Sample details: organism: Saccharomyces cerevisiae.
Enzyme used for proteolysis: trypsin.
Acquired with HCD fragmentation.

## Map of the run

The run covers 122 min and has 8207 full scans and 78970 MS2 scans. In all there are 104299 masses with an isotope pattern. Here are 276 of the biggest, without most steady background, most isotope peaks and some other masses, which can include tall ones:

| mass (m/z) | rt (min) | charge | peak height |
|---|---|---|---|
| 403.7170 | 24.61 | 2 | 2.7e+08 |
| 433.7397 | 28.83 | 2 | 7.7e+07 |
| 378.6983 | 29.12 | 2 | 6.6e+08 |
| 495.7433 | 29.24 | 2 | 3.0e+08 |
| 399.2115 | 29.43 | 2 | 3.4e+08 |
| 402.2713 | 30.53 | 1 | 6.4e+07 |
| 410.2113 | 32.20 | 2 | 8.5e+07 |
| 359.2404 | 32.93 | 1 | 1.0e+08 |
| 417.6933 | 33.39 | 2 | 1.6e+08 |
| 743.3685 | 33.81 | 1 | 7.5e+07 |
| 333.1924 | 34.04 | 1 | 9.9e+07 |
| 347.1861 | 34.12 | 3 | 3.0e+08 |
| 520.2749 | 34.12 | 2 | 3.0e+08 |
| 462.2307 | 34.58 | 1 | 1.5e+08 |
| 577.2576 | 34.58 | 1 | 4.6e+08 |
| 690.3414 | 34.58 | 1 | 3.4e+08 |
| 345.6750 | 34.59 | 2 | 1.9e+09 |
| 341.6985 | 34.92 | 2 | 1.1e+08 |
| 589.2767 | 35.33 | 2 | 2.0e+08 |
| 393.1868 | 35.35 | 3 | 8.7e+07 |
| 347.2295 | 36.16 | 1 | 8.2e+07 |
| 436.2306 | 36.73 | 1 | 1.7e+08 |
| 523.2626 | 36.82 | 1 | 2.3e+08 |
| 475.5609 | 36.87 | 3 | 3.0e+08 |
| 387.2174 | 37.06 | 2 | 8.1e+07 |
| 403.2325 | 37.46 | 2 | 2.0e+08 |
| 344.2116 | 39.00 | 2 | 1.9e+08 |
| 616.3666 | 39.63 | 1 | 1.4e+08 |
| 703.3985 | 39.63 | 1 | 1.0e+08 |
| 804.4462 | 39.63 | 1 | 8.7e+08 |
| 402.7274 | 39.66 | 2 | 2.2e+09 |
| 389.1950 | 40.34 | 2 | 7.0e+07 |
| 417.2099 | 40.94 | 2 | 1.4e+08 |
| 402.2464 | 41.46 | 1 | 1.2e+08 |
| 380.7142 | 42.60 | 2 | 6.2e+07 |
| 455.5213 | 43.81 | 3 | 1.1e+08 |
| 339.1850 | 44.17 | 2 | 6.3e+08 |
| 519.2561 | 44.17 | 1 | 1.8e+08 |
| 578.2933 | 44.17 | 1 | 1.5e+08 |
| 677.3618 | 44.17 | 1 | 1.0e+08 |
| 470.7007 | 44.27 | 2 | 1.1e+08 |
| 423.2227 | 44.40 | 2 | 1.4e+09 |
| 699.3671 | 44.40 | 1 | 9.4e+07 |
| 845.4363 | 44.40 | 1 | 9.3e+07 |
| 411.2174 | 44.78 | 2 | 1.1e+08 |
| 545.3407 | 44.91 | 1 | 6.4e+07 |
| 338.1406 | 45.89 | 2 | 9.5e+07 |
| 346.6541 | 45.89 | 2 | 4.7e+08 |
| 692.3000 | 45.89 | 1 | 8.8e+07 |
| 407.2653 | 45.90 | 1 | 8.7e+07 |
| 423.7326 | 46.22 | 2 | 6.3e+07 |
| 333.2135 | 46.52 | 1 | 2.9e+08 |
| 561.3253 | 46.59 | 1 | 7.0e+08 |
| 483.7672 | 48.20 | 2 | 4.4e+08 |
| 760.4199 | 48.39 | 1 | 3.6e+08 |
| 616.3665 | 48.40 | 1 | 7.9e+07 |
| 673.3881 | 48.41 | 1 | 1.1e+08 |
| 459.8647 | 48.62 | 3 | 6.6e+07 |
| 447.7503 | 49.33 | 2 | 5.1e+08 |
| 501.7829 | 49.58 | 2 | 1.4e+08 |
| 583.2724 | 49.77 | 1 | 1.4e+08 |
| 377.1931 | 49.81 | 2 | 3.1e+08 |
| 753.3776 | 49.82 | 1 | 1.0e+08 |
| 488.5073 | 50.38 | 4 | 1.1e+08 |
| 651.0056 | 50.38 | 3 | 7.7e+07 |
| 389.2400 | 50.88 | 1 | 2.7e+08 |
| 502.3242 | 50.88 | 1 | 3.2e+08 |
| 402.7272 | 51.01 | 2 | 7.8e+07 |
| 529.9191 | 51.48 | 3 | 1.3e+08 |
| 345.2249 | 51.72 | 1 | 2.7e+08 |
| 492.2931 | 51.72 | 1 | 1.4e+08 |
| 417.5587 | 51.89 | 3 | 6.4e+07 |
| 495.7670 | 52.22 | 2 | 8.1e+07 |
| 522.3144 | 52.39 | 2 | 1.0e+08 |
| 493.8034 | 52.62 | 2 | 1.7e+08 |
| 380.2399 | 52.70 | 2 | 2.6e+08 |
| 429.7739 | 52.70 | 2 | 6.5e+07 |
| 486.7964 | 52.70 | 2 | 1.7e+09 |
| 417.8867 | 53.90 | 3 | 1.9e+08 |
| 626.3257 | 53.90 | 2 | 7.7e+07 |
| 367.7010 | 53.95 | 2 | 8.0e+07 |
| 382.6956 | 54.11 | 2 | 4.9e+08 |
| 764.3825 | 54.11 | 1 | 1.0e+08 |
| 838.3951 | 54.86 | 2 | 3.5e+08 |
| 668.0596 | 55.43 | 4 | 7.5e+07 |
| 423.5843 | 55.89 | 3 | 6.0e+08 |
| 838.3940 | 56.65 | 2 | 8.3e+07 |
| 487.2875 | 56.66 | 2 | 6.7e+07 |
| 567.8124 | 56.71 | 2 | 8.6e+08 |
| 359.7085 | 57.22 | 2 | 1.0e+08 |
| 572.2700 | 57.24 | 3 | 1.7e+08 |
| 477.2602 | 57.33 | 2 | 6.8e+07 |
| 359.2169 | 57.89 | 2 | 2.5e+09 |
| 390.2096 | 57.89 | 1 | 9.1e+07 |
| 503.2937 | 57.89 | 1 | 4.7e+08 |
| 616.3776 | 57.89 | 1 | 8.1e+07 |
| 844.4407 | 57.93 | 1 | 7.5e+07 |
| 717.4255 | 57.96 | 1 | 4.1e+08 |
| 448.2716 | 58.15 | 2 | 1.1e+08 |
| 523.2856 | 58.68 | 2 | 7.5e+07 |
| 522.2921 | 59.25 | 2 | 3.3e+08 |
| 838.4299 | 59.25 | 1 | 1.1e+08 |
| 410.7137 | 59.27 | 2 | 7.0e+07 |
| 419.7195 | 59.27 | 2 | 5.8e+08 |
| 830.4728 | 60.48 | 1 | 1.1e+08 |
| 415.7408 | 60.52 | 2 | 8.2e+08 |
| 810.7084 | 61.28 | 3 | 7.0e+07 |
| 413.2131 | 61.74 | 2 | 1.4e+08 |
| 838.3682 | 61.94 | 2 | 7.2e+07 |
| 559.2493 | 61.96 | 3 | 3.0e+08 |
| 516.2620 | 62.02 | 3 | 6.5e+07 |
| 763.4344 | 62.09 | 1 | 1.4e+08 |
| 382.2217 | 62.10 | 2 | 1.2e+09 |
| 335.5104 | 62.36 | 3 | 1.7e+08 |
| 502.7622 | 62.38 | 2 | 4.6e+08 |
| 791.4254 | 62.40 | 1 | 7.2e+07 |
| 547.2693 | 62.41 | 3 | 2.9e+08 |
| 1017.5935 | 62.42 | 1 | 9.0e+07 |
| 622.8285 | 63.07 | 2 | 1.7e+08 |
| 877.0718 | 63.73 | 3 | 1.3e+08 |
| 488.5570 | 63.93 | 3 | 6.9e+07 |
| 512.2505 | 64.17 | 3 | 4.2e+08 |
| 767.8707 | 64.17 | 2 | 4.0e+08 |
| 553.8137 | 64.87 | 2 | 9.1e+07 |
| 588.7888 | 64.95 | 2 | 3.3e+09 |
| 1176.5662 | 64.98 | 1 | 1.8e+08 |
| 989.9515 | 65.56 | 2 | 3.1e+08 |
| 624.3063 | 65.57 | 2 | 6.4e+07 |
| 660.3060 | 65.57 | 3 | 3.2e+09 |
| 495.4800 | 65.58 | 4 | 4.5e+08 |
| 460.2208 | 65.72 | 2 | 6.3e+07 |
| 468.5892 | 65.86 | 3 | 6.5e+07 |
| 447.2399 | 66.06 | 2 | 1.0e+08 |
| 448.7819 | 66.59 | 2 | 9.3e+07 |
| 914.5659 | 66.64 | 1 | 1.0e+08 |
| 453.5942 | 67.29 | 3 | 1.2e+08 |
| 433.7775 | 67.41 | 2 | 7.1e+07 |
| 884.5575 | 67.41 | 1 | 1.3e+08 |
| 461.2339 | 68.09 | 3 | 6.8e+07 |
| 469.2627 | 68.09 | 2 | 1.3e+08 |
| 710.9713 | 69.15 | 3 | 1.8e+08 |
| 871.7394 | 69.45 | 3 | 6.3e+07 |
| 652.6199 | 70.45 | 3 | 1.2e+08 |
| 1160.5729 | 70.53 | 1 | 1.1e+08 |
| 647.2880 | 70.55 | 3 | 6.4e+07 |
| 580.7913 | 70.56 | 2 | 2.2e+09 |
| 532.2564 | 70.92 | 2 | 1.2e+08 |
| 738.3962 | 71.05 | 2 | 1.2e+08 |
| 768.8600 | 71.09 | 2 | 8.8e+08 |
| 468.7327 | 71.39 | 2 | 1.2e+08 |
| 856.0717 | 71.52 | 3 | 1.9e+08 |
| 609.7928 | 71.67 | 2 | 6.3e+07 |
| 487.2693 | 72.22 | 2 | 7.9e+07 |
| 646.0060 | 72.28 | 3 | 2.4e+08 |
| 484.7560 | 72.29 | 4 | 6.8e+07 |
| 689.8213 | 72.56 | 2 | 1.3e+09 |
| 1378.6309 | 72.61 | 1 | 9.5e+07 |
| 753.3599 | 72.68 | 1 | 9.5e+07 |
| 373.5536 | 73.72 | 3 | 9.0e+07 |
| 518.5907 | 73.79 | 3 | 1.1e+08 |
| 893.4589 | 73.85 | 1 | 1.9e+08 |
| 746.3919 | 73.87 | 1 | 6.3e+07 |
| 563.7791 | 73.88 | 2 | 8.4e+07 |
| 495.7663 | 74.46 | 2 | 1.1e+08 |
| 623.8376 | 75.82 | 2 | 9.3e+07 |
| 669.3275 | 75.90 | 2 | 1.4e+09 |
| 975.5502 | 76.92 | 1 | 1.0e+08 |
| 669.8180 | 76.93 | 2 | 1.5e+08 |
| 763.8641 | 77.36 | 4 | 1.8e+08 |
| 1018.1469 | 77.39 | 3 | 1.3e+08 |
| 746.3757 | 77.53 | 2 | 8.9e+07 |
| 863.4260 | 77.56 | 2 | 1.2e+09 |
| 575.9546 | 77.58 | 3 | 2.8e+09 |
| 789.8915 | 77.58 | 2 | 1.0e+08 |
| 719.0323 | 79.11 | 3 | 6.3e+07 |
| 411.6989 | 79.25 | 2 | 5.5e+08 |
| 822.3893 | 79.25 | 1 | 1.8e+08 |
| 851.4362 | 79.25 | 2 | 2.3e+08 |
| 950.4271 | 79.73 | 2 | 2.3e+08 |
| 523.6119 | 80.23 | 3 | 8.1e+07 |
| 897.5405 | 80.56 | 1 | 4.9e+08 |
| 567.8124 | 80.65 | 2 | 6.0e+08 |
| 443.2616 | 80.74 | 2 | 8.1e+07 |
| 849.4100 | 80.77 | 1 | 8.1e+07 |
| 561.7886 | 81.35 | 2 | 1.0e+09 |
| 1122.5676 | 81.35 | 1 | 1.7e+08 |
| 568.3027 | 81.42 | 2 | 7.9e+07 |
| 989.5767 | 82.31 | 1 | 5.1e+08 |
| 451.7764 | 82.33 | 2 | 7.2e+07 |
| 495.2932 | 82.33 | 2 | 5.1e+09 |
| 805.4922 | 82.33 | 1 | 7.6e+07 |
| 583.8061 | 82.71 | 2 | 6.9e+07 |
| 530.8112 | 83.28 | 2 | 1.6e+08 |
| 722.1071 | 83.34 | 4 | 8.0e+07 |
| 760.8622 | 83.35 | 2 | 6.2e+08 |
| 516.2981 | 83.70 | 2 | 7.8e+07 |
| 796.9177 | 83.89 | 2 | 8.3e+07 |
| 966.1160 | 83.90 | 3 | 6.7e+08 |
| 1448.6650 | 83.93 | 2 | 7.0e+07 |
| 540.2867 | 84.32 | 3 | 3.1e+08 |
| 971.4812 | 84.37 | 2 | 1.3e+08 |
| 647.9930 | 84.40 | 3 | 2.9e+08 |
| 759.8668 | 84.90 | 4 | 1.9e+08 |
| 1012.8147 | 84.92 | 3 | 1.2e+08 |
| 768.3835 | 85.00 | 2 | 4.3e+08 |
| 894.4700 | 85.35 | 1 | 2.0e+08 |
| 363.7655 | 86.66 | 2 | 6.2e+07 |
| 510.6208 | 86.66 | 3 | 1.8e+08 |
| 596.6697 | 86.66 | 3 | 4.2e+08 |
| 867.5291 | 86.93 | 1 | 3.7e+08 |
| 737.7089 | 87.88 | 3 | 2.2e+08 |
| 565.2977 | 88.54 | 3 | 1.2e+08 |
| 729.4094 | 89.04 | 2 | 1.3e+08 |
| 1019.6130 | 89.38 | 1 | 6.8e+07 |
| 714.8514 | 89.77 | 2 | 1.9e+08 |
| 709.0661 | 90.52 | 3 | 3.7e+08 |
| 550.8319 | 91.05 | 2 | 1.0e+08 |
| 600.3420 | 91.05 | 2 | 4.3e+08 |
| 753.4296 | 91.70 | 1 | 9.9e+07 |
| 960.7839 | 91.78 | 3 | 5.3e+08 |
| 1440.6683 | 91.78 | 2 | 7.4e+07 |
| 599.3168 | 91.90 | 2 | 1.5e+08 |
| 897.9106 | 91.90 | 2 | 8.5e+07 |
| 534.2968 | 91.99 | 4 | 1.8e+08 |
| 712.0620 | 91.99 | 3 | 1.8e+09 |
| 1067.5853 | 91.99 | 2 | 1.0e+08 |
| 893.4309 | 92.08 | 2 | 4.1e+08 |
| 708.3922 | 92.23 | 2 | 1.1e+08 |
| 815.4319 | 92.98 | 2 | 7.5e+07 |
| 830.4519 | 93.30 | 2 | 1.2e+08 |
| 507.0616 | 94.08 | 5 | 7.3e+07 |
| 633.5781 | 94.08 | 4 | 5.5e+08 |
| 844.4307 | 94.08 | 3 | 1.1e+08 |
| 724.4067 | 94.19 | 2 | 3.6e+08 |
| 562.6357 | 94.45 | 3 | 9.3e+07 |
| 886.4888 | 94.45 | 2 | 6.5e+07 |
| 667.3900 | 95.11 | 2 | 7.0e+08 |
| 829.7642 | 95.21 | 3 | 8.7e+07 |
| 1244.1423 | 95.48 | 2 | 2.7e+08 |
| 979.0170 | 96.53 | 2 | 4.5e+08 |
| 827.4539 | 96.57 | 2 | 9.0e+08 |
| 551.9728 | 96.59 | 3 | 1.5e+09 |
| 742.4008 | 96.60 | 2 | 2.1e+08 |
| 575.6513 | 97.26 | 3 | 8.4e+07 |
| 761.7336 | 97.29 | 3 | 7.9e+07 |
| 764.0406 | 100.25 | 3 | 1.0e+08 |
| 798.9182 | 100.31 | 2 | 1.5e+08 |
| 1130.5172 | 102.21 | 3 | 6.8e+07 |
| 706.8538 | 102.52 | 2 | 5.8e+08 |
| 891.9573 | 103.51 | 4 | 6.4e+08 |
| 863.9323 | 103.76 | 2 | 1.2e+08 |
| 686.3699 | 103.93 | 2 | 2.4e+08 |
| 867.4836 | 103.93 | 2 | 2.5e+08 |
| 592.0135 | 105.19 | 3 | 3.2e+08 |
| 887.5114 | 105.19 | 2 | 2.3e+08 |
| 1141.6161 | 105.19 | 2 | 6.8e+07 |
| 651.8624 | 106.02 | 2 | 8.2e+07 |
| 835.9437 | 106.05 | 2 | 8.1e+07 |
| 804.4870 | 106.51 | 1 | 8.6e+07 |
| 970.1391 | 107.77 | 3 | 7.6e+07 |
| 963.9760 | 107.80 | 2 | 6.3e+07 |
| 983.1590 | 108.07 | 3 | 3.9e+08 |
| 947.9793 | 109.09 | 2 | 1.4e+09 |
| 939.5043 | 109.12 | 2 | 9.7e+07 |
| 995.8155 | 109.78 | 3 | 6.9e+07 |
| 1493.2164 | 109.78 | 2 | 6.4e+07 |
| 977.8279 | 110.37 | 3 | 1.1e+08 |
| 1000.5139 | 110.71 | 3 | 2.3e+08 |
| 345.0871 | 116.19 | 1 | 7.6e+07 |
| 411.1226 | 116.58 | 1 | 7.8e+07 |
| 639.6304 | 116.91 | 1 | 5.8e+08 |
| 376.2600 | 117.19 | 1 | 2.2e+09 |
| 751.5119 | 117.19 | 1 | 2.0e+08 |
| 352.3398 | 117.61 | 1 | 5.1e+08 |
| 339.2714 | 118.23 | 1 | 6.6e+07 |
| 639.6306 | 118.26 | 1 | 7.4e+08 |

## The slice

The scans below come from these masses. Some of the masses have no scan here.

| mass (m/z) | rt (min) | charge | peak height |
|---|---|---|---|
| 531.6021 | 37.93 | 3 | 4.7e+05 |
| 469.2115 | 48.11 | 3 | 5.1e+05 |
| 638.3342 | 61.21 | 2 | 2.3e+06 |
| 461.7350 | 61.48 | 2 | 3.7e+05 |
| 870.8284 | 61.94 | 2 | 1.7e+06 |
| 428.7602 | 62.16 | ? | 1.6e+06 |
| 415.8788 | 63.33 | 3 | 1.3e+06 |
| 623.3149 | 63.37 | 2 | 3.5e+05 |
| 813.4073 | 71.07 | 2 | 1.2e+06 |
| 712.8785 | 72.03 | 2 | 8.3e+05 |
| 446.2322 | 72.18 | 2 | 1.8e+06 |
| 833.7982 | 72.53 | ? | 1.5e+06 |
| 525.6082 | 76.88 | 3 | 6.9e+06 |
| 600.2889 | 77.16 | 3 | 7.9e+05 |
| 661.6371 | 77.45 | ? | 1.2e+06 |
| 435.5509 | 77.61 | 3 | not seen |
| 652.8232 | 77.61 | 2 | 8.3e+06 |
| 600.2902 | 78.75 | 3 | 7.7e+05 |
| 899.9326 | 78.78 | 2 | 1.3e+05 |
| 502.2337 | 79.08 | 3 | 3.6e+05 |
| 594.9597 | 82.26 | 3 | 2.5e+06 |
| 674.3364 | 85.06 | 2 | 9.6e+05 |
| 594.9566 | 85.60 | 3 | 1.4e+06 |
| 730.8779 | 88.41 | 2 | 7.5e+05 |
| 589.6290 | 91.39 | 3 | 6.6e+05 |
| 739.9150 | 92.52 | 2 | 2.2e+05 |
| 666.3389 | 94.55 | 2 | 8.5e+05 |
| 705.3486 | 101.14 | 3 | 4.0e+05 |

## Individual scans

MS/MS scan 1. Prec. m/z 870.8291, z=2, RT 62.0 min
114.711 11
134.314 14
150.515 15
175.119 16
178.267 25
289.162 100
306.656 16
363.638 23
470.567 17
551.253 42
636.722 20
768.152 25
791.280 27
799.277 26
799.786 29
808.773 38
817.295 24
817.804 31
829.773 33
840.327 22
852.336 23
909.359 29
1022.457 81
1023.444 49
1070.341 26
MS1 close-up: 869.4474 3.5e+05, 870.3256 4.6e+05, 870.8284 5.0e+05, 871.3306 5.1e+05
Peak identities: no ion series assigned
Match: unidentified

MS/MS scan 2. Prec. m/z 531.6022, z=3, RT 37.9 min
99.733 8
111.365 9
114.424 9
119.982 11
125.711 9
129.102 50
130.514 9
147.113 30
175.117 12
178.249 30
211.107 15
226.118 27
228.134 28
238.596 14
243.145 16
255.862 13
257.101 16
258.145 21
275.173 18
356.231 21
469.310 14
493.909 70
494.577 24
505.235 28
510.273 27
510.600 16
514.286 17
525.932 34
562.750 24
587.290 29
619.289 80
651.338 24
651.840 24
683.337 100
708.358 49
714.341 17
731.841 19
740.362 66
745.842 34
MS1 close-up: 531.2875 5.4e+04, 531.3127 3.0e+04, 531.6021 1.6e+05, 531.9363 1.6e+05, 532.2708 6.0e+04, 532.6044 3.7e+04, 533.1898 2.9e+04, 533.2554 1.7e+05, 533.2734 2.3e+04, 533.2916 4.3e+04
Peak identities:
147.113 y1 +K
275.173 y2 +Q
505.235 y8^2
562.750 y9^2 +D
619.289 y10^2 +L
683.337 y11^2 +K
740.362 y12^2 +N
493.909 y12^3
228.134 b2 +IN
356.231 b3 +K
469.310 b4 +L
129.102 y1-18
258.145 y2-17
587.290 y10-64^2
651.338 y11-64^2
708.358 y12-64^2
731.841 y12-17^2
211.107 b2-17
510.273 prec-64^3
525.932 prec-17^3
243.145 int NK
651.840 y11-64^2 isotope
Match: INKLDSQM(ox)DKEQK
ID confidence: confident, 99%

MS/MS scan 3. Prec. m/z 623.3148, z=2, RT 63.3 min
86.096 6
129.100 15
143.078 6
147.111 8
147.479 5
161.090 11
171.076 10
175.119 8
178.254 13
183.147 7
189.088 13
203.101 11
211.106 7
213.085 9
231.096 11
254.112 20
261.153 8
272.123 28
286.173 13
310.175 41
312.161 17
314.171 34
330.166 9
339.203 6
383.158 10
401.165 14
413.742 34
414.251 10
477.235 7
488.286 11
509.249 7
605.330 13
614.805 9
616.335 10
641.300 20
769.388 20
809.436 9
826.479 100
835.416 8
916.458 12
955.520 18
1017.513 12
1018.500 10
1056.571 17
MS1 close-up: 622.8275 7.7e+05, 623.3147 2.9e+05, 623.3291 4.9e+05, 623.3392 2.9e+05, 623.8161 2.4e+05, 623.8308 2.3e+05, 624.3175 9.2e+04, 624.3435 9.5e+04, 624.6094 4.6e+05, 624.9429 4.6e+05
Peak identities:
175.119 y1 +R
641.300 y5
769.388 y6 +K
916.458 y7 +F
1017.513 y8 +T
330.166 b3 +(ac)-SVT
477.235 b4 +F
605.330 b5 +K
509.249 y4-17
211.106 b2-18
614.805 prec-17^2
Match: (ac)-SVTFKDDVHR
ID confidence: confident, 99%

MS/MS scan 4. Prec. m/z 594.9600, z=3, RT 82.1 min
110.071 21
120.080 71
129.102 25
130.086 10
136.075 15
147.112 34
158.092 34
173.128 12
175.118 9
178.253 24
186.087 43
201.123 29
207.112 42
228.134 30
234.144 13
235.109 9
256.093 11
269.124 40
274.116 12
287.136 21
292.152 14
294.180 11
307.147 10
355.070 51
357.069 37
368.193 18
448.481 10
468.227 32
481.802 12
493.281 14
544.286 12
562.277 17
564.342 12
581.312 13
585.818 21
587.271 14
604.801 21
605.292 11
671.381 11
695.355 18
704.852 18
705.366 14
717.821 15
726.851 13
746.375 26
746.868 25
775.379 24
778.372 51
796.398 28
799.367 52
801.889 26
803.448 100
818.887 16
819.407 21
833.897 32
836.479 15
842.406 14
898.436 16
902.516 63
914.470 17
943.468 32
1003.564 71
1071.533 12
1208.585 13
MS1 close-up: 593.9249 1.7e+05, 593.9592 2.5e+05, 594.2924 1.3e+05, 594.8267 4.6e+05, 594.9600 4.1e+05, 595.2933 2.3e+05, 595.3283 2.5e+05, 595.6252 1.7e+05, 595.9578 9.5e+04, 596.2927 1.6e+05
Peak identities:
147.112 y1 +K
294.180 y2 +F
468.227 y3 +C[+71.0371]
581.312 y4 +I
695.355 y5 +N
796.398 y6 +T
943.468 y7 +F
1071.533 y8 +Q
1208.585 y9 +H
604.801 y9^2
704.852 y11^2 +SI
778.372 y12^2 +M[+15.9949]
842.406 y13^2 +Q
228.134 b2 +VQ
818.887 b13^2
129.102 y1-18
130.086 y1-17
746.375 y12-64^2
833.897 y13-17^2
110.071 immonium H
120.080 immonium F
Match: VQM[+15.9949]SIHQFTNIC[+71.0371]FK
ID confidence: probable, 90%

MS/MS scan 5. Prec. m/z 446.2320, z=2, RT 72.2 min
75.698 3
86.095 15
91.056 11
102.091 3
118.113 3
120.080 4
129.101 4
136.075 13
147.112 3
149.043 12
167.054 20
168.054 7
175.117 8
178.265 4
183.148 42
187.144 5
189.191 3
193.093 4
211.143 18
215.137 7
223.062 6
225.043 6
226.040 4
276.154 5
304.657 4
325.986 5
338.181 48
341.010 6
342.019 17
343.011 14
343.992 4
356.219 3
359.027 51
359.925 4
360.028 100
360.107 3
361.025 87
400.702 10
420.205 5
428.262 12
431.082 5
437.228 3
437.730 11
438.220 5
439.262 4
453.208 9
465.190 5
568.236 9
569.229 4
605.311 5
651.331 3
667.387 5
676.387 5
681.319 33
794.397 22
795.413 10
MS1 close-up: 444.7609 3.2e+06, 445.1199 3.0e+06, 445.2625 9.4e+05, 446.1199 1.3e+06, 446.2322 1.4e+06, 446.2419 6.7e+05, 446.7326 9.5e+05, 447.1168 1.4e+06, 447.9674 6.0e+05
Peak identities:
175.117 y1 +R
338.181 y2 +Y
453.208 y3 +D
568.236 y4 +D
681.319 y5 +I
794.397 y6 +L
211.143 b2 +PL
439.262 b4 +ID
183.148 a2
437.228 prec-18^2
86.095 immonium L/I
136.075 immonium Y
Match: PLIDDYR
ID confidence: confident, 99%

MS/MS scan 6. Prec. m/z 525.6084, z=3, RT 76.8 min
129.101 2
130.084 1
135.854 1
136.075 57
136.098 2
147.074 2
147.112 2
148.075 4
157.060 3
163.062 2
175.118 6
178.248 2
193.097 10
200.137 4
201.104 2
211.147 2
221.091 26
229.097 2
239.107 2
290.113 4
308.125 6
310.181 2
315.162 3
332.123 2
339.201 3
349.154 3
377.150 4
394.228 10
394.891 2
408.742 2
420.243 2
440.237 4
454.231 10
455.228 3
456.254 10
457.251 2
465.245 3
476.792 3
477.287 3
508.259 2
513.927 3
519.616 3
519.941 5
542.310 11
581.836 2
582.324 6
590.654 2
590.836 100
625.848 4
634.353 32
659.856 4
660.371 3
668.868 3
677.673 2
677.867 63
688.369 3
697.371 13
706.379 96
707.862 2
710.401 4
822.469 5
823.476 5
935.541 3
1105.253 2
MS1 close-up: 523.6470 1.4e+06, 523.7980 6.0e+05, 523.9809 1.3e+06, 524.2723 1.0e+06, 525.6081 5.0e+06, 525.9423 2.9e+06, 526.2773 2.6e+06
Peak identities:
175.118 y1 +R
456.254 y4 +PPS
420.243 y7^2 +NLR
476.792 y8^2 +I
542.310 y9^2 +M
590.836 y10^2 +P
634.353 y11^2 +S
677.867 y12^2 +S
706.379 y13^2 +G
221.091 b2 +YG
308.125 b3 +S
822.469 y7-17
935.541 y8-17
581.836 y10-18^2
582.324 y10-17^2
625.848 y11-17^2
668.868 y12-18^2
697.371 y13-18^2
290.113 b3-18
377.150 b4-18
193.097 a2
519.941 prec-17^3
136.075 immonium Y
Match: YGSSPMINLRPPSR
ID confidence: confident, 99%

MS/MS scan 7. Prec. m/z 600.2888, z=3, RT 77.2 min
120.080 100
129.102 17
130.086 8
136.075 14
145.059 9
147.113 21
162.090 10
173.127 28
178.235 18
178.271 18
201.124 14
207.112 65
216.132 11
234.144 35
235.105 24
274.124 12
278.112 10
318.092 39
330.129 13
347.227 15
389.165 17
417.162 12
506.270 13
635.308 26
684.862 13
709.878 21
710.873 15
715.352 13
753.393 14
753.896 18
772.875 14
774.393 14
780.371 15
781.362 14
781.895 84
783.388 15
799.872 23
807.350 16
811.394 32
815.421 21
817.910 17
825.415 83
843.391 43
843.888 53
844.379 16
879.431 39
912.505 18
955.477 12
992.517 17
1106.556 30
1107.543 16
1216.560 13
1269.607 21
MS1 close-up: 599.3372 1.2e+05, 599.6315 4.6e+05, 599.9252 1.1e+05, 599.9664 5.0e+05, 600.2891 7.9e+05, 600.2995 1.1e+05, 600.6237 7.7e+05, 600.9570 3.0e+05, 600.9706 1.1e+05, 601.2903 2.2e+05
Peak identities:
147.113 y1 +K
780.371 y6
879.431 y7 +V
992.517 y8 +I
1106.556 y9 +N
1269.607 y10 +Y
635.308 y10^2
799.872 y13^2 +DDV
843.391 y14^2 +S
201.124 b2 +IS
807.350 b7
129.102 y1-18
130.086 y1-17
811.394 y14-64^2
173.127 a2
318.092 int SDD
330.129 int DDV
417.162 int SDDV
136.075 immonium Y
843.888 y14^2 isotope
Match: ISDDVYNIVM(ox)ENKDK
ID confidence: confident, 99%

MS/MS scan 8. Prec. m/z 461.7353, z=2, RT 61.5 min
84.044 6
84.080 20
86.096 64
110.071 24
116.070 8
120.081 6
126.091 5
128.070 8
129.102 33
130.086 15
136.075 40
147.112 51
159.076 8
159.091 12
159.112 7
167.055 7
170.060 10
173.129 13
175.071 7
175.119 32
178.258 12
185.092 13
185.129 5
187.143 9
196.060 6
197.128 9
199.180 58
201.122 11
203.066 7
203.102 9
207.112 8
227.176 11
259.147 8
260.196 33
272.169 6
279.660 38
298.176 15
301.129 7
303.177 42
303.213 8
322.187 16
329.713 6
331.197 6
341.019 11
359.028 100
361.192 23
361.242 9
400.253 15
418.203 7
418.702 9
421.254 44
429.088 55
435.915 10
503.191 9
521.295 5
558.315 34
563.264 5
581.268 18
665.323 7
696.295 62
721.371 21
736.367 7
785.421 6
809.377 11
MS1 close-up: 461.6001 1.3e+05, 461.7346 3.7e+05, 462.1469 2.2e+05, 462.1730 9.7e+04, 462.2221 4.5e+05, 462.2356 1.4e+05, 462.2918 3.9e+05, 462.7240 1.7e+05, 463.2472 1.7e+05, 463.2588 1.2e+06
Peak identities:
175.119 y1 +R
303.177 y2 +Q
418.203 y3 +D
581.268 y4 +Y
696.295 y5 +D
809.377 y6 +I
227.176 b2 +LI
199.180 a2
84.044 immonium Q-17
86.096 immonium L/I
136.075 immonium Y
Match: LIDYDQR
ID confidence: confident, 99%

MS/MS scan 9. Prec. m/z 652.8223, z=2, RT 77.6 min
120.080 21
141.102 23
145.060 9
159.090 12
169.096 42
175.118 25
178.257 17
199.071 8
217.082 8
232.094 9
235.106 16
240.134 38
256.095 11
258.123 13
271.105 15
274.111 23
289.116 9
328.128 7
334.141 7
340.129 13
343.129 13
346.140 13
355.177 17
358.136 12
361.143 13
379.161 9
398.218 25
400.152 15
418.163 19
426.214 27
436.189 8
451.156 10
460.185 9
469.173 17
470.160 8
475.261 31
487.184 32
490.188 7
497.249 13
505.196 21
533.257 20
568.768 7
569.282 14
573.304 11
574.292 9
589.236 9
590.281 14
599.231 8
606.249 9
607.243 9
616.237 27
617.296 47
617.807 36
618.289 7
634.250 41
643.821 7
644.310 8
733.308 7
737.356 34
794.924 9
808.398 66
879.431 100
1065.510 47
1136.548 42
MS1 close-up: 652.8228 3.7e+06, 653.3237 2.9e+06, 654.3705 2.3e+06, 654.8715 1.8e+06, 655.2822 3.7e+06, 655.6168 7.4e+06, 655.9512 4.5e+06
Peak identities:
175.118 y1 +R
475.261 y4 +GKD
590.281 y5 +D
737.356 y6 +F
808.398 y7 +A
879.431 y8 +A
1065.510 y9 +W
533.257 y9^2
1136.548 y10 +A
568.768 y10^2
617.296 y11^2 +P
169.096 b2 +AP
240.134 b3 +A
426.214 b4 +W
497.249 b5 +A
141.102 a2
398.218 a4
643.821 prec-18^2
644.310 prec-17^2
258.123 int AW
334.141 int AFD
355.177 int PAW
120.080 immonium F
159.090 immonium W
Match: APAWAAFDGKDR
ID confidence: confident, 99%

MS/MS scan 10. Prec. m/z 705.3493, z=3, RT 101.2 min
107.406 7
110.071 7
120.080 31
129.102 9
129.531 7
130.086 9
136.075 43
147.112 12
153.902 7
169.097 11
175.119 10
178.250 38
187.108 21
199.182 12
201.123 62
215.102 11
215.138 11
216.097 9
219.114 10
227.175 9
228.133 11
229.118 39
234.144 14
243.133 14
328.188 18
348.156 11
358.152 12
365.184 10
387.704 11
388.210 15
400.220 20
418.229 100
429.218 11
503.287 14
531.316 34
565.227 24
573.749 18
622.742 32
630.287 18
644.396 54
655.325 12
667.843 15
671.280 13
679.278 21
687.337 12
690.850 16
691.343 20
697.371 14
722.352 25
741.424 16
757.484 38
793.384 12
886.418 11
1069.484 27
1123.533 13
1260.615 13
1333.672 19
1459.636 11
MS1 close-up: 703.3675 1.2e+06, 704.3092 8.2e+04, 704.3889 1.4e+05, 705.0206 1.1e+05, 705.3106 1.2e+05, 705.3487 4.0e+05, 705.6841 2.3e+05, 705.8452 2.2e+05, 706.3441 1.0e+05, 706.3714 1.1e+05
Peak identities:
147.112 y1 +K
234.144 y2 +S
418.229 y4 +PS
531.316 y5 +L
644.396 y6 +L
757.484 y7 +I
565.227 b8^2
622.742 b9^2 +D
679.278 b10^2 +L
129.102 y1-18
130.086 y1-17
400.220 y4-18
655.325 b5-98
573.749 b9-98^2
630.287 b10-98^2
120.080 immonium F
Match: RKDS(ph)WFNDDLILLPSSK
ID confidence: probable, 90%

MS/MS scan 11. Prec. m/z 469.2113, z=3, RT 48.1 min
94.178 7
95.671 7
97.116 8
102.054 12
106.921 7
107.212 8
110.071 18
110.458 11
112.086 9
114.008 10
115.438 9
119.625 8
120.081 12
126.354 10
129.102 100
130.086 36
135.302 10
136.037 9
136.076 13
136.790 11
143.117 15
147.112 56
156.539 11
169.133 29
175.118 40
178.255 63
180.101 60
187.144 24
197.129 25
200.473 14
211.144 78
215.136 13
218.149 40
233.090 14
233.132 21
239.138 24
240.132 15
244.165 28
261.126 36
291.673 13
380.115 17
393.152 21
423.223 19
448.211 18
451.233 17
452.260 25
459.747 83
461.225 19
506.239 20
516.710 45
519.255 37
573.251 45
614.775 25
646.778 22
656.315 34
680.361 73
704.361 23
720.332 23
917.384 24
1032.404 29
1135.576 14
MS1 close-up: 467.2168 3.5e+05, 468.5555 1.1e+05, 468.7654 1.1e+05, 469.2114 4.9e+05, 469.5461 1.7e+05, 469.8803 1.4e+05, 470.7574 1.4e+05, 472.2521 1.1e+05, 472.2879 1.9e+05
Peak identities:
147.112 y1 +K
519.255 y5
656.315 y6 +H
917.384 y8 +C[+71.0371]S
1032.404 y9 +D
516.710 y9^2
573.251 y10^2 +I
646.778 y11^2 +M[+15.9949]
261.126 b2 +IM[+15.9949]
129.102 y1-18
130.086 y1-17
197.129 b2-64
233.132 a2
110.071 immonium H
Match: IM[+15.9949]IDC[+71.0371]SHGNSNK
ID confidence: probable, 90%

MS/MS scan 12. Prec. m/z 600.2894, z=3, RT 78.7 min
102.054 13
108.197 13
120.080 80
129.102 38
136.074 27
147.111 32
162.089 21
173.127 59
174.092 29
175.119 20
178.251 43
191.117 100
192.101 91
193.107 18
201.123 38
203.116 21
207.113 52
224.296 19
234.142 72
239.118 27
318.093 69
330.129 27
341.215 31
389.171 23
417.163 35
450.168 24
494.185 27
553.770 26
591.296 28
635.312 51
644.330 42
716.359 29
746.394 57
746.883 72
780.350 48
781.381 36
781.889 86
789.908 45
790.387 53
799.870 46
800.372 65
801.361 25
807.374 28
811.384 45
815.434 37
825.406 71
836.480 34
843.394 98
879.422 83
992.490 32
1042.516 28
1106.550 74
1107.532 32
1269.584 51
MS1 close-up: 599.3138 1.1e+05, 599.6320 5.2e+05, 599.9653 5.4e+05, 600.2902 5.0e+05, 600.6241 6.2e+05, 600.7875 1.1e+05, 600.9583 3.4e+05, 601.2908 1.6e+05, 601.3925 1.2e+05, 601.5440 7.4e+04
The same precursor as scan 7, but 2 min later. Shared peaks include that scan's b2, y1, y7, y9, y10^2, y13^2 and y14^2.
Peak identities:
147.111 y1 +K
780.350 y6
879.422 y7 +V
992.490 y8 +I
1106.550 y9 +N
553.770 y9^2
635.312 y10^2 +Y
799.870 y13^2 +DDV
843.394 y14^2 +S
201.123 b2 +IS
129.102 y1-18
716.359 y6-64
811.384 y14-64^2
173.127 a2
318.093 int SDD
330.129 int DDV
417.163 int SDDV
102.054 immonium E
136.074 immonium Y
800.372 y13^2 isotope
Match: ISDDVYNIVM(ox)ENKDK
ID confidence: confident, 99%

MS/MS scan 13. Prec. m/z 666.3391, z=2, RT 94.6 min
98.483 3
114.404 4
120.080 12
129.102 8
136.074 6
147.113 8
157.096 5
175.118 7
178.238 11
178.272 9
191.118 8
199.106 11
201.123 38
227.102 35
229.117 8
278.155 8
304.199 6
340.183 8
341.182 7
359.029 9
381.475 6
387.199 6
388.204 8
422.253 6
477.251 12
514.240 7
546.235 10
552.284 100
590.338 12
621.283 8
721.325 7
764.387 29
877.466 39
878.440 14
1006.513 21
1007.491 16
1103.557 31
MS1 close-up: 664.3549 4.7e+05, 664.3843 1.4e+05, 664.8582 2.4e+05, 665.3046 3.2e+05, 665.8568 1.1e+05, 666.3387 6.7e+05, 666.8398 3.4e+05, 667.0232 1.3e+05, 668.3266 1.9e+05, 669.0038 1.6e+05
Peak identities:
147.113 y1 +K
278.155 y2 +M
477.251 y4 +AQ
590.338 y5 +I
764.387 y6 +C[+71.0371]
877.466 y7 +L
1006.513 y8 +E
1103.557 y9 +P
552.284 y9^2
229.117 b2 +DL
129.102 y1-18
388.204 y3-18
201.123 a2
227.102 int PE
Match: DLPELC[+71.0371]IAQMK
ID confidence: probable, 90%

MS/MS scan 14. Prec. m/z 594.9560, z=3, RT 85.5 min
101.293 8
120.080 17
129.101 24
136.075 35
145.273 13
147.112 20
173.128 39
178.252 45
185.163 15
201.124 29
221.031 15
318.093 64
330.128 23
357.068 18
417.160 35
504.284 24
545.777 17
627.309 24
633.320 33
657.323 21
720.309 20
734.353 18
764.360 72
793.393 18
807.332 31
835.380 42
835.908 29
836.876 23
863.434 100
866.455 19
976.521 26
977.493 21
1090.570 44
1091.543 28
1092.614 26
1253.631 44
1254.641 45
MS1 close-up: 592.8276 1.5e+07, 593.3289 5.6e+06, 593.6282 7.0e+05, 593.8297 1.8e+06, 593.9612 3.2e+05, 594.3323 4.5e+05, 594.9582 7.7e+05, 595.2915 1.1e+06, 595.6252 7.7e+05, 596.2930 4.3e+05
Compared with scan 7, the neutral mass is about 16.00 Da lighter. Shared peaks include scan 7's b2 and y1. Moved by the same mass: scan 7's y6 to 764.360, y7 to 863.434, y8 to 976.521, y9 to 1090.570, y10 to 1253.631.
Peak identities:
147.112 y1 +K
504.284 y4 +NKD
633.320 y5 +E
764.360 y6 +M
863.434 y7 +V
976.521 y8 +I
1090.570 y9 +N
545.777 y9^2
1253.631 y10 +Y
627.309 y10^2
734.353 y12^2 +DV
835.380 y14^2 +SD
201.124 b2 +IS
129.101 y1-18
173.128 a2
318.093 int SDD
330.128 int DDV
417.160 int SDDV
136.075 immonium Y
1254.641 y10 isotope
Match: ISDDVYNIVMENKDK
ID confidence: confident, 99%

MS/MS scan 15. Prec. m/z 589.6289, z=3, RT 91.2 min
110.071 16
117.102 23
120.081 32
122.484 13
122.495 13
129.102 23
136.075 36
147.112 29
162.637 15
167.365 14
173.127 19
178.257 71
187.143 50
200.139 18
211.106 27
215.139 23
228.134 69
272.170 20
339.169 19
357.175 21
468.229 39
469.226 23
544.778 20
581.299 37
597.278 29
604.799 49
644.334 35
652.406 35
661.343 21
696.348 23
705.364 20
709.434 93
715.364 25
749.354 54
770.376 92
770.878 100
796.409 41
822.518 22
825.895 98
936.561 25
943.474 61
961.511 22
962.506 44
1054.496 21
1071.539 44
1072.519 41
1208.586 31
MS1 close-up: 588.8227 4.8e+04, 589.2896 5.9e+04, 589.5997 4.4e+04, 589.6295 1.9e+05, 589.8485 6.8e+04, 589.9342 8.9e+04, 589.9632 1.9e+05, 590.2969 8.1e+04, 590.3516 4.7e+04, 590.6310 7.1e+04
Relative to scan 4, the neutral mass is about 15.99 Da lighter. Shared peaks include scan 4's b2, y1, y3, y6, y7, y8, y9 and y9^2. Shifted by that mass, divided by the ion's charge: scan 4's y12^2 to 770.376.
Peak identities:
147.112 y1 +K
468.229 y3 +C[+71.0371]F
796.409 y6 +TNI
943.474 y7 +F
1071.539 y8 +Q
1208.586 y9 +H
604.799 y9^2
661.343 y10^2 +I
770.376 y12^2 +MS
228.134 b2 +VQ
696.348 b6
1072.519 b9 +QFT
129.102 y1-18
825.895 y13-17^2
211.106 b2-17
1054.496 b9-18
200.139 a2
469.226 int MSIH
110.071 immonium H
120.081 immonium F
770.878 y12^2 isotope
Match: VQMSIHQFTNIC[+71.0371]FK
ID confidence: probable, 90%
Apparently also in the isolation window: EINLGPGILPR, 2+, precursor 589.85. Ions: y2 272.170, b3 357.175, y7 709.434, y8 822.518, y9 936.561

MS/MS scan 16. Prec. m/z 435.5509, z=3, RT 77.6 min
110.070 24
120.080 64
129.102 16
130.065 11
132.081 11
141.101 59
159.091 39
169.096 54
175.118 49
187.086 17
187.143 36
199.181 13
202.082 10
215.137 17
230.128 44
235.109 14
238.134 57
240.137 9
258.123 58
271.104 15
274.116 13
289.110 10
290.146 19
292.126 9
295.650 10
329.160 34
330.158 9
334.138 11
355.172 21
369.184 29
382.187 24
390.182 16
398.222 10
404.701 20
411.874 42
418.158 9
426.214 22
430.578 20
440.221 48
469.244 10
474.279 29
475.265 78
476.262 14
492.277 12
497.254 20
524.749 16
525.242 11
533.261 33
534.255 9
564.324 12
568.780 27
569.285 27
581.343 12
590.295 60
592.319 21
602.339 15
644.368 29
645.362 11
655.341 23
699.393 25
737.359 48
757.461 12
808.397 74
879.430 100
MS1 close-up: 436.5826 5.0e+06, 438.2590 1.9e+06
Same neutral mass as scan 9, in a different charge state and at about the same time. Recurring here: that scan's y1, y4, y5, y6, y7, y8, y9^2 and y10^2.
Peak identities:
175.118 y1 +R
290.146 y2 +D
475.265 y4 +GK
238.134 y4^2
590.295 y5 +D
295.650 y5^2
737.359 y6 +F
369.184 y6^2
808.397 y7 +A
404.701 y7^2
879.430 y8 +A
440.221 y8^2
533.261 y9^2 +W
568.780 y10^2 +A
411.874 y11^3 +P
169.096 b2 +AP
240.137 b3 +A
426.214 b4 +W
497.254 b5 +A
524.749 y9-17^2
141.101 a2
398.222 a4
230.128 int AW-28
258.123 int AW
329.160 int AWA
334.138 int AFD
120.080 immonium F
159.091 immonium W
569.285 y10^2 isotope
Match: APAWAAFDGKDR
ID confidence: confident, 99%

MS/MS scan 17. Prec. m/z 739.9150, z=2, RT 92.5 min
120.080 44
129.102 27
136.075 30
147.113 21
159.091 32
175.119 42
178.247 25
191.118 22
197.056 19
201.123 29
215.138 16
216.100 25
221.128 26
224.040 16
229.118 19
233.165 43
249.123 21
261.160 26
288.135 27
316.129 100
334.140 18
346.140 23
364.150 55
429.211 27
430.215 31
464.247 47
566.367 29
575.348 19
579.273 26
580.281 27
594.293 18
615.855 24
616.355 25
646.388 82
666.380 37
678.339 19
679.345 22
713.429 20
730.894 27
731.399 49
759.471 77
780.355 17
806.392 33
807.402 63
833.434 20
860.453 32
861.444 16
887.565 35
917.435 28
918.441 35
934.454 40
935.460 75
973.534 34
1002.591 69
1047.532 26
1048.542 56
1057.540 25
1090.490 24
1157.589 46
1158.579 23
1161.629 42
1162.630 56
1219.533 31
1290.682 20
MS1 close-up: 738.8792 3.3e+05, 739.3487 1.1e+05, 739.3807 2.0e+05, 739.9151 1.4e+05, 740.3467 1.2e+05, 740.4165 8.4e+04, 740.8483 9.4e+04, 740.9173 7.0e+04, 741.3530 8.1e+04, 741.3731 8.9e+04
Peak identities:
175.119 y1 +R
575.348 y5
646.388 y6 +A
759.471 y7 +L
887.565 y8 +K
1002.591 y9 +D
615.855 y11^2 +DI
666.380 y12^2 +T
249.123 b2 +FT
364.150 b3 +D
833.434 b7
346.140 b3-18
221.128 a2
731.399 prec-17^2
120.080 immonium F
616.355 y11^2 isotope
Match: FTDIDKLAVSTIR
ID confidence: confident, 99%

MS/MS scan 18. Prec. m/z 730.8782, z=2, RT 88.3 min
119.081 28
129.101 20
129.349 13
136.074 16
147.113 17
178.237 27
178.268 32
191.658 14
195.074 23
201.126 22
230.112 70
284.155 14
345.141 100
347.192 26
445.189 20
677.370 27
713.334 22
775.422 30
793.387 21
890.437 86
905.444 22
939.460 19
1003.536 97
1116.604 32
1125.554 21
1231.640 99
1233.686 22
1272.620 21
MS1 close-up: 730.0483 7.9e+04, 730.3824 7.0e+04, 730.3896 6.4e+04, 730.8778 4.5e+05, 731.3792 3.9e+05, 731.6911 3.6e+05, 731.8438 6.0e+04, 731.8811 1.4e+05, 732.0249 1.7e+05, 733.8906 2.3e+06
Peak identities:
147.113 y1 +K
347.192 y3 +EA
775.422 y7
890.437 y8 +D
1003.536 y9 +L
1116.604 y10 +L
1231.640 y11 +D
230.112 b2 +TQ
345.141 b3 +D
129.101 y1-18
201.126 y2-17
445.189 int LDES
Match: TQDLLDESLVEAK
ID confidence: confident, 99%

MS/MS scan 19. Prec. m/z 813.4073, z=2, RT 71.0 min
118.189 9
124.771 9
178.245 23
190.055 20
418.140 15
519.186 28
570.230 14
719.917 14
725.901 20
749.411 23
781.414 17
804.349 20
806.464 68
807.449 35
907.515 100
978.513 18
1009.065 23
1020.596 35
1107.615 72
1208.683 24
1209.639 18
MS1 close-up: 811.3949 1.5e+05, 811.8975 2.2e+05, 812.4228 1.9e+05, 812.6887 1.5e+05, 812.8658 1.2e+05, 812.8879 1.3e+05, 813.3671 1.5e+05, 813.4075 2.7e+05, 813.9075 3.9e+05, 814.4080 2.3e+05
Peak identities:
806.464 y7
907.515 y8 +T
1020.596 y9 +I
1107.615 y10 +S
1208.683 y11 +T
190.055 b1 +(ac)-M(ox)
418.140 b3 +NN
519.186 b4 +T
781.414 prec-64^2
Match: (ac)-M(ox)NNTSITGPQVLHR
ID confidence: probable, 90%

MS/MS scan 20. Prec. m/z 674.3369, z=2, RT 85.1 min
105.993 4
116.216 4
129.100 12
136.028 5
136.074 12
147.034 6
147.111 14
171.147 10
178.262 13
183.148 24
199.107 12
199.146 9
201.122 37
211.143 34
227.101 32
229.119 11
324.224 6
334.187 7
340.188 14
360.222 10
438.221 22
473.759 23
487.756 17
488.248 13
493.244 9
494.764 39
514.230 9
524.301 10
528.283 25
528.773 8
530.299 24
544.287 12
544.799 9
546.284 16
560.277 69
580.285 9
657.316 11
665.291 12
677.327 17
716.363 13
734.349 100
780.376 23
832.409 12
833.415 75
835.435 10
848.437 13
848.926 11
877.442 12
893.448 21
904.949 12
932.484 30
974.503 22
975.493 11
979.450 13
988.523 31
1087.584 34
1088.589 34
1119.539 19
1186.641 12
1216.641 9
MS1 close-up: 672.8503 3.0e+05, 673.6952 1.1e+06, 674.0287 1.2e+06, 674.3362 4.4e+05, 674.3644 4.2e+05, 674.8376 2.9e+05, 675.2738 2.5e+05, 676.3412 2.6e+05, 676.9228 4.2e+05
Relative to scan 13, the neutral mass is about 16.00 Da heavier. Shared peaks include that scan's b2 and y1. Moved by the same mass, divided by the ion's charge: that scan's y4 to 493.244, y6 to 780.376, y7 to 893.448, y9 to 1119.539, y9^2 to 560.277.
Peak identities:
147.111 y1 +K
493.244 y4 +AQM[+15.9949]
780.376 y6 +C[+71.0371]I
893.448 y7 +L
1119.539 y9 +PE
560.277 y9^2
229.119 b2 +DL
129.100 y1-18
201.122 a2
Match: DLPELC[+71.0371]IAQM[+15.9949]K
ID confidence: probable, 90%

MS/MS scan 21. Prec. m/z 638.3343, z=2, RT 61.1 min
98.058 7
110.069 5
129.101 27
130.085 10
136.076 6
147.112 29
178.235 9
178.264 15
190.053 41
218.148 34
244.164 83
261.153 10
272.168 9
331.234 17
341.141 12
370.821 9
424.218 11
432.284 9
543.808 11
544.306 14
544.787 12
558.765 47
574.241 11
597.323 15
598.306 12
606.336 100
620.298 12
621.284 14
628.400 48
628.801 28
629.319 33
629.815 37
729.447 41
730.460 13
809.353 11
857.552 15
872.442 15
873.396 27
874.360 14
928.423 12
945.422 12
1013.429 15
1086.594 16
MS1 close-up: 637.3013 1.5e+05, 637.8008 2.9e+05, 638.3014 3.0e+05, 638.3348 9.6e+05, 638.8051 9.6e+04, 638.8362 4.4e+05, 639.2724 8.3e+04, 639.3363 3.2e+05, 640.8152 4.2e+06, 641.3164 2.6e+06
Peak identities:
147.112 y1 +K
218.148 y2 +A
331.234 y3 +L
432.284 y4 +T
628.400 y6 +PV
729.447 y7 +T
857.552 y8 +K
1086.594 y10 +DN
543.808 y10^2
190.053 b1 +(ac)-M(ox)
945.422 b8
129.101 y1-18
130.085 y1-17
928.423 b8-17
606.336 prec-64^2
629.319 prec-18^2
629.815 prec-17^2
544.306 y10^2 isotope
Match: (ac)-M(ox)DNKTPVTLAK
ID confidence: confident, 99%

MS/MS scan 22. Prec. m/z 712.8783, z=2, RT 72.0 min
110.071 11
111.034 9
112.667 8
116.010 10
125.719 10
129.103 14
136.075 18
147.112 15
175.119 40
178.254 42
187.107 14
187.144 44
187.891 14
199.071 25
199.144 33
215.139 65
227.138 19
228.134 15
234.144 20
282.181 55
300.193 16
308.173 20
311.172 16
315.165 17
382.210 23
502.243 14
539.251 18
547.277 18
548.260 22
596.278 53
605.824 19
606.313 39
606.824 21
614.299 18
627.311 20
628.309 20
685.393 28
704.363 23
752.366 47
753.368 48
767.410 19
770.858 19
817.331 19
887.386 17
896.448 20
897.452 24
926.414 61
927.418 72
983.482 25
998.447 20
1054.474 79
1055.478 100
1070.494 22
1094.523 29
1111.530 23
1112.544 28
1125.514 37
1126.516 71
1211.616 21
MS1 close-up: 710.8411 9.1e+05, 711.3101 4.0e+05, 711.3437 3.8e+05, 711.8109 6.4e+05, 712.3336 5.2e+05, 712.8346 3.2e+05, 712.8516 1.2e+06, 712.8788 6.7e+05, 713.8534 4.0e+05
Peak identities:
175.119 y1 +R
767.410 y6
896.448 y7 +E
983.482 y8 +S
1111.530 y9 +Q
605.824 y10^2 +V
215.139 b2 +TL
1094.523 y9-17
547.277 y9-18^2
187.144 a2
704.363 prec-17^2
110.071 immonium H
Match: TLVQSEHNILDR
ID confidence: confident, 99%

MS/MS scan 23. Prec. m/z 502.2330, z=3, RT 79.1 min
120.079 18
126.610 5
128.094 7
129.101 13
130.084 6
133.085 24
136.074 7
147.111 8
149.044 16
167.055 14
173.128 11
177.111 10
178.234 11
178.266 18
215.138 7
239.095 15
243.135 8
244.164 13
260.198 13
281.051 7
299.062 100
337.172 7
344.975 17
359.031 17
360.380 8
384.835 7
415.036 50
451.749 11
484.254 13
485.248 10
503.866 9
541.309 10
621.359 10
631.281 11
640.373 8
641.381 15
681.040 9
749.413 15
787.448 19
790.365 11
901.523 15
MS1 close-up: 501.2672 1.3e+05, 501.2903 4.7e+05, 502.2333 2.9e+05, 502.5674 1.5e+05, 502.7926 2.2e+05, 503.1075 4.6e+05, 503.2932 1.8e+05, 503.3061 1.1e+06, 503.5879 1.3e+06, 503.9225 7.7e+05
Peak identities: no ion series assigned
Match: no peptide assigned

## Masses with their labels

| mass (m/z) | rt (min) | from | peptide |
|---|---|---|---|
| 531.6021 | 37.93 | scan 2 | INKLDSQM(ox)DKEQK |
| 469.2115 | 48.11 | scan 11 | IM[+15.9949]IDC[+71.0371]SHGNSNK |
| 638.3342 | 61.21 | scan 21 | (ac)-M(ox)DNKTPVTLAK |
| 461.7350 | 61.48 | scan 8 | LIDYDQR |
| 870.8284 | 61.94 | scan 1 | unknown |
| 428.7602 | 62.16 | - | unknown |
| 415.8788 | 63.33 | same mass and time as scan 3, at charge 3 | (ac)-SVTFKDDVHR |
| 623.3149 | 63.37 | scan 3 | (ac)-SVTFKDDVHR |
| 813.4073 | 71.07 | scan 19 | (ac)-M(ox)NNTSITGPQVLHR |
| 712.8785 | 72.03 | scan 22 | TLVQSEHNILDR |
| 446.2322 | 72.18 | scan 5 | PLIDDYR |
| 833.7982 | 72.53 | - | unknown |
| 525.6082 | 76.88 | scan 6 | YGSSPMINLRPPSR |
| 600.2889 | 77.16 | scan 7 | ISDDVYNIVM(ox)ENKDK |
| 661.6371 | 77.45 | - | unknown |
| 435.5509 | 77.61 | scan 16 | APAWAAFDGKDR |
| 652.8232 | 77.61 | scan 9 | APAWAAFDGKDR |
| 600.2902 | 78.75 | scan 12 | ISDDVYNIVM(ox)ENKDK |
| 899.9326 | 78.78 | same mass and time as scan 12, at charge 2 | ISDDVYNIVM(ox)ENKDK |
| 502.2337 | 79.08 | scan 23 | unknown |
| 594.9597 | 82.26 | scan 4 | VQM[+15.9949]SIHQFTNIC[+71.0371]FK |
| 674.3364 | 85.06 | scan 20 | DLPELC[+71.0371]IAQM[+15.9949]K |
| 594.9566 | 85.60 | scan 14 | ISDDVYNIVMENKDK |
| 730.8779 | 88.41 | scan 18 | TQDLLDESLVEAK |
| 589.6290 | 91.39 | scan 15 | VQMSIHQFTNIC[+71.0371]FK |
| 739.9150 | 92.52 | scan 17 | FTDIDKLAVSTIR |
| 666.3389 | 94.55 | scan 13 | DLPELC[+71.0371]IAQMK |
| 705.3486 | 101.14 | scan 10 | RKDS(ph)WFNDDLILLPSSK |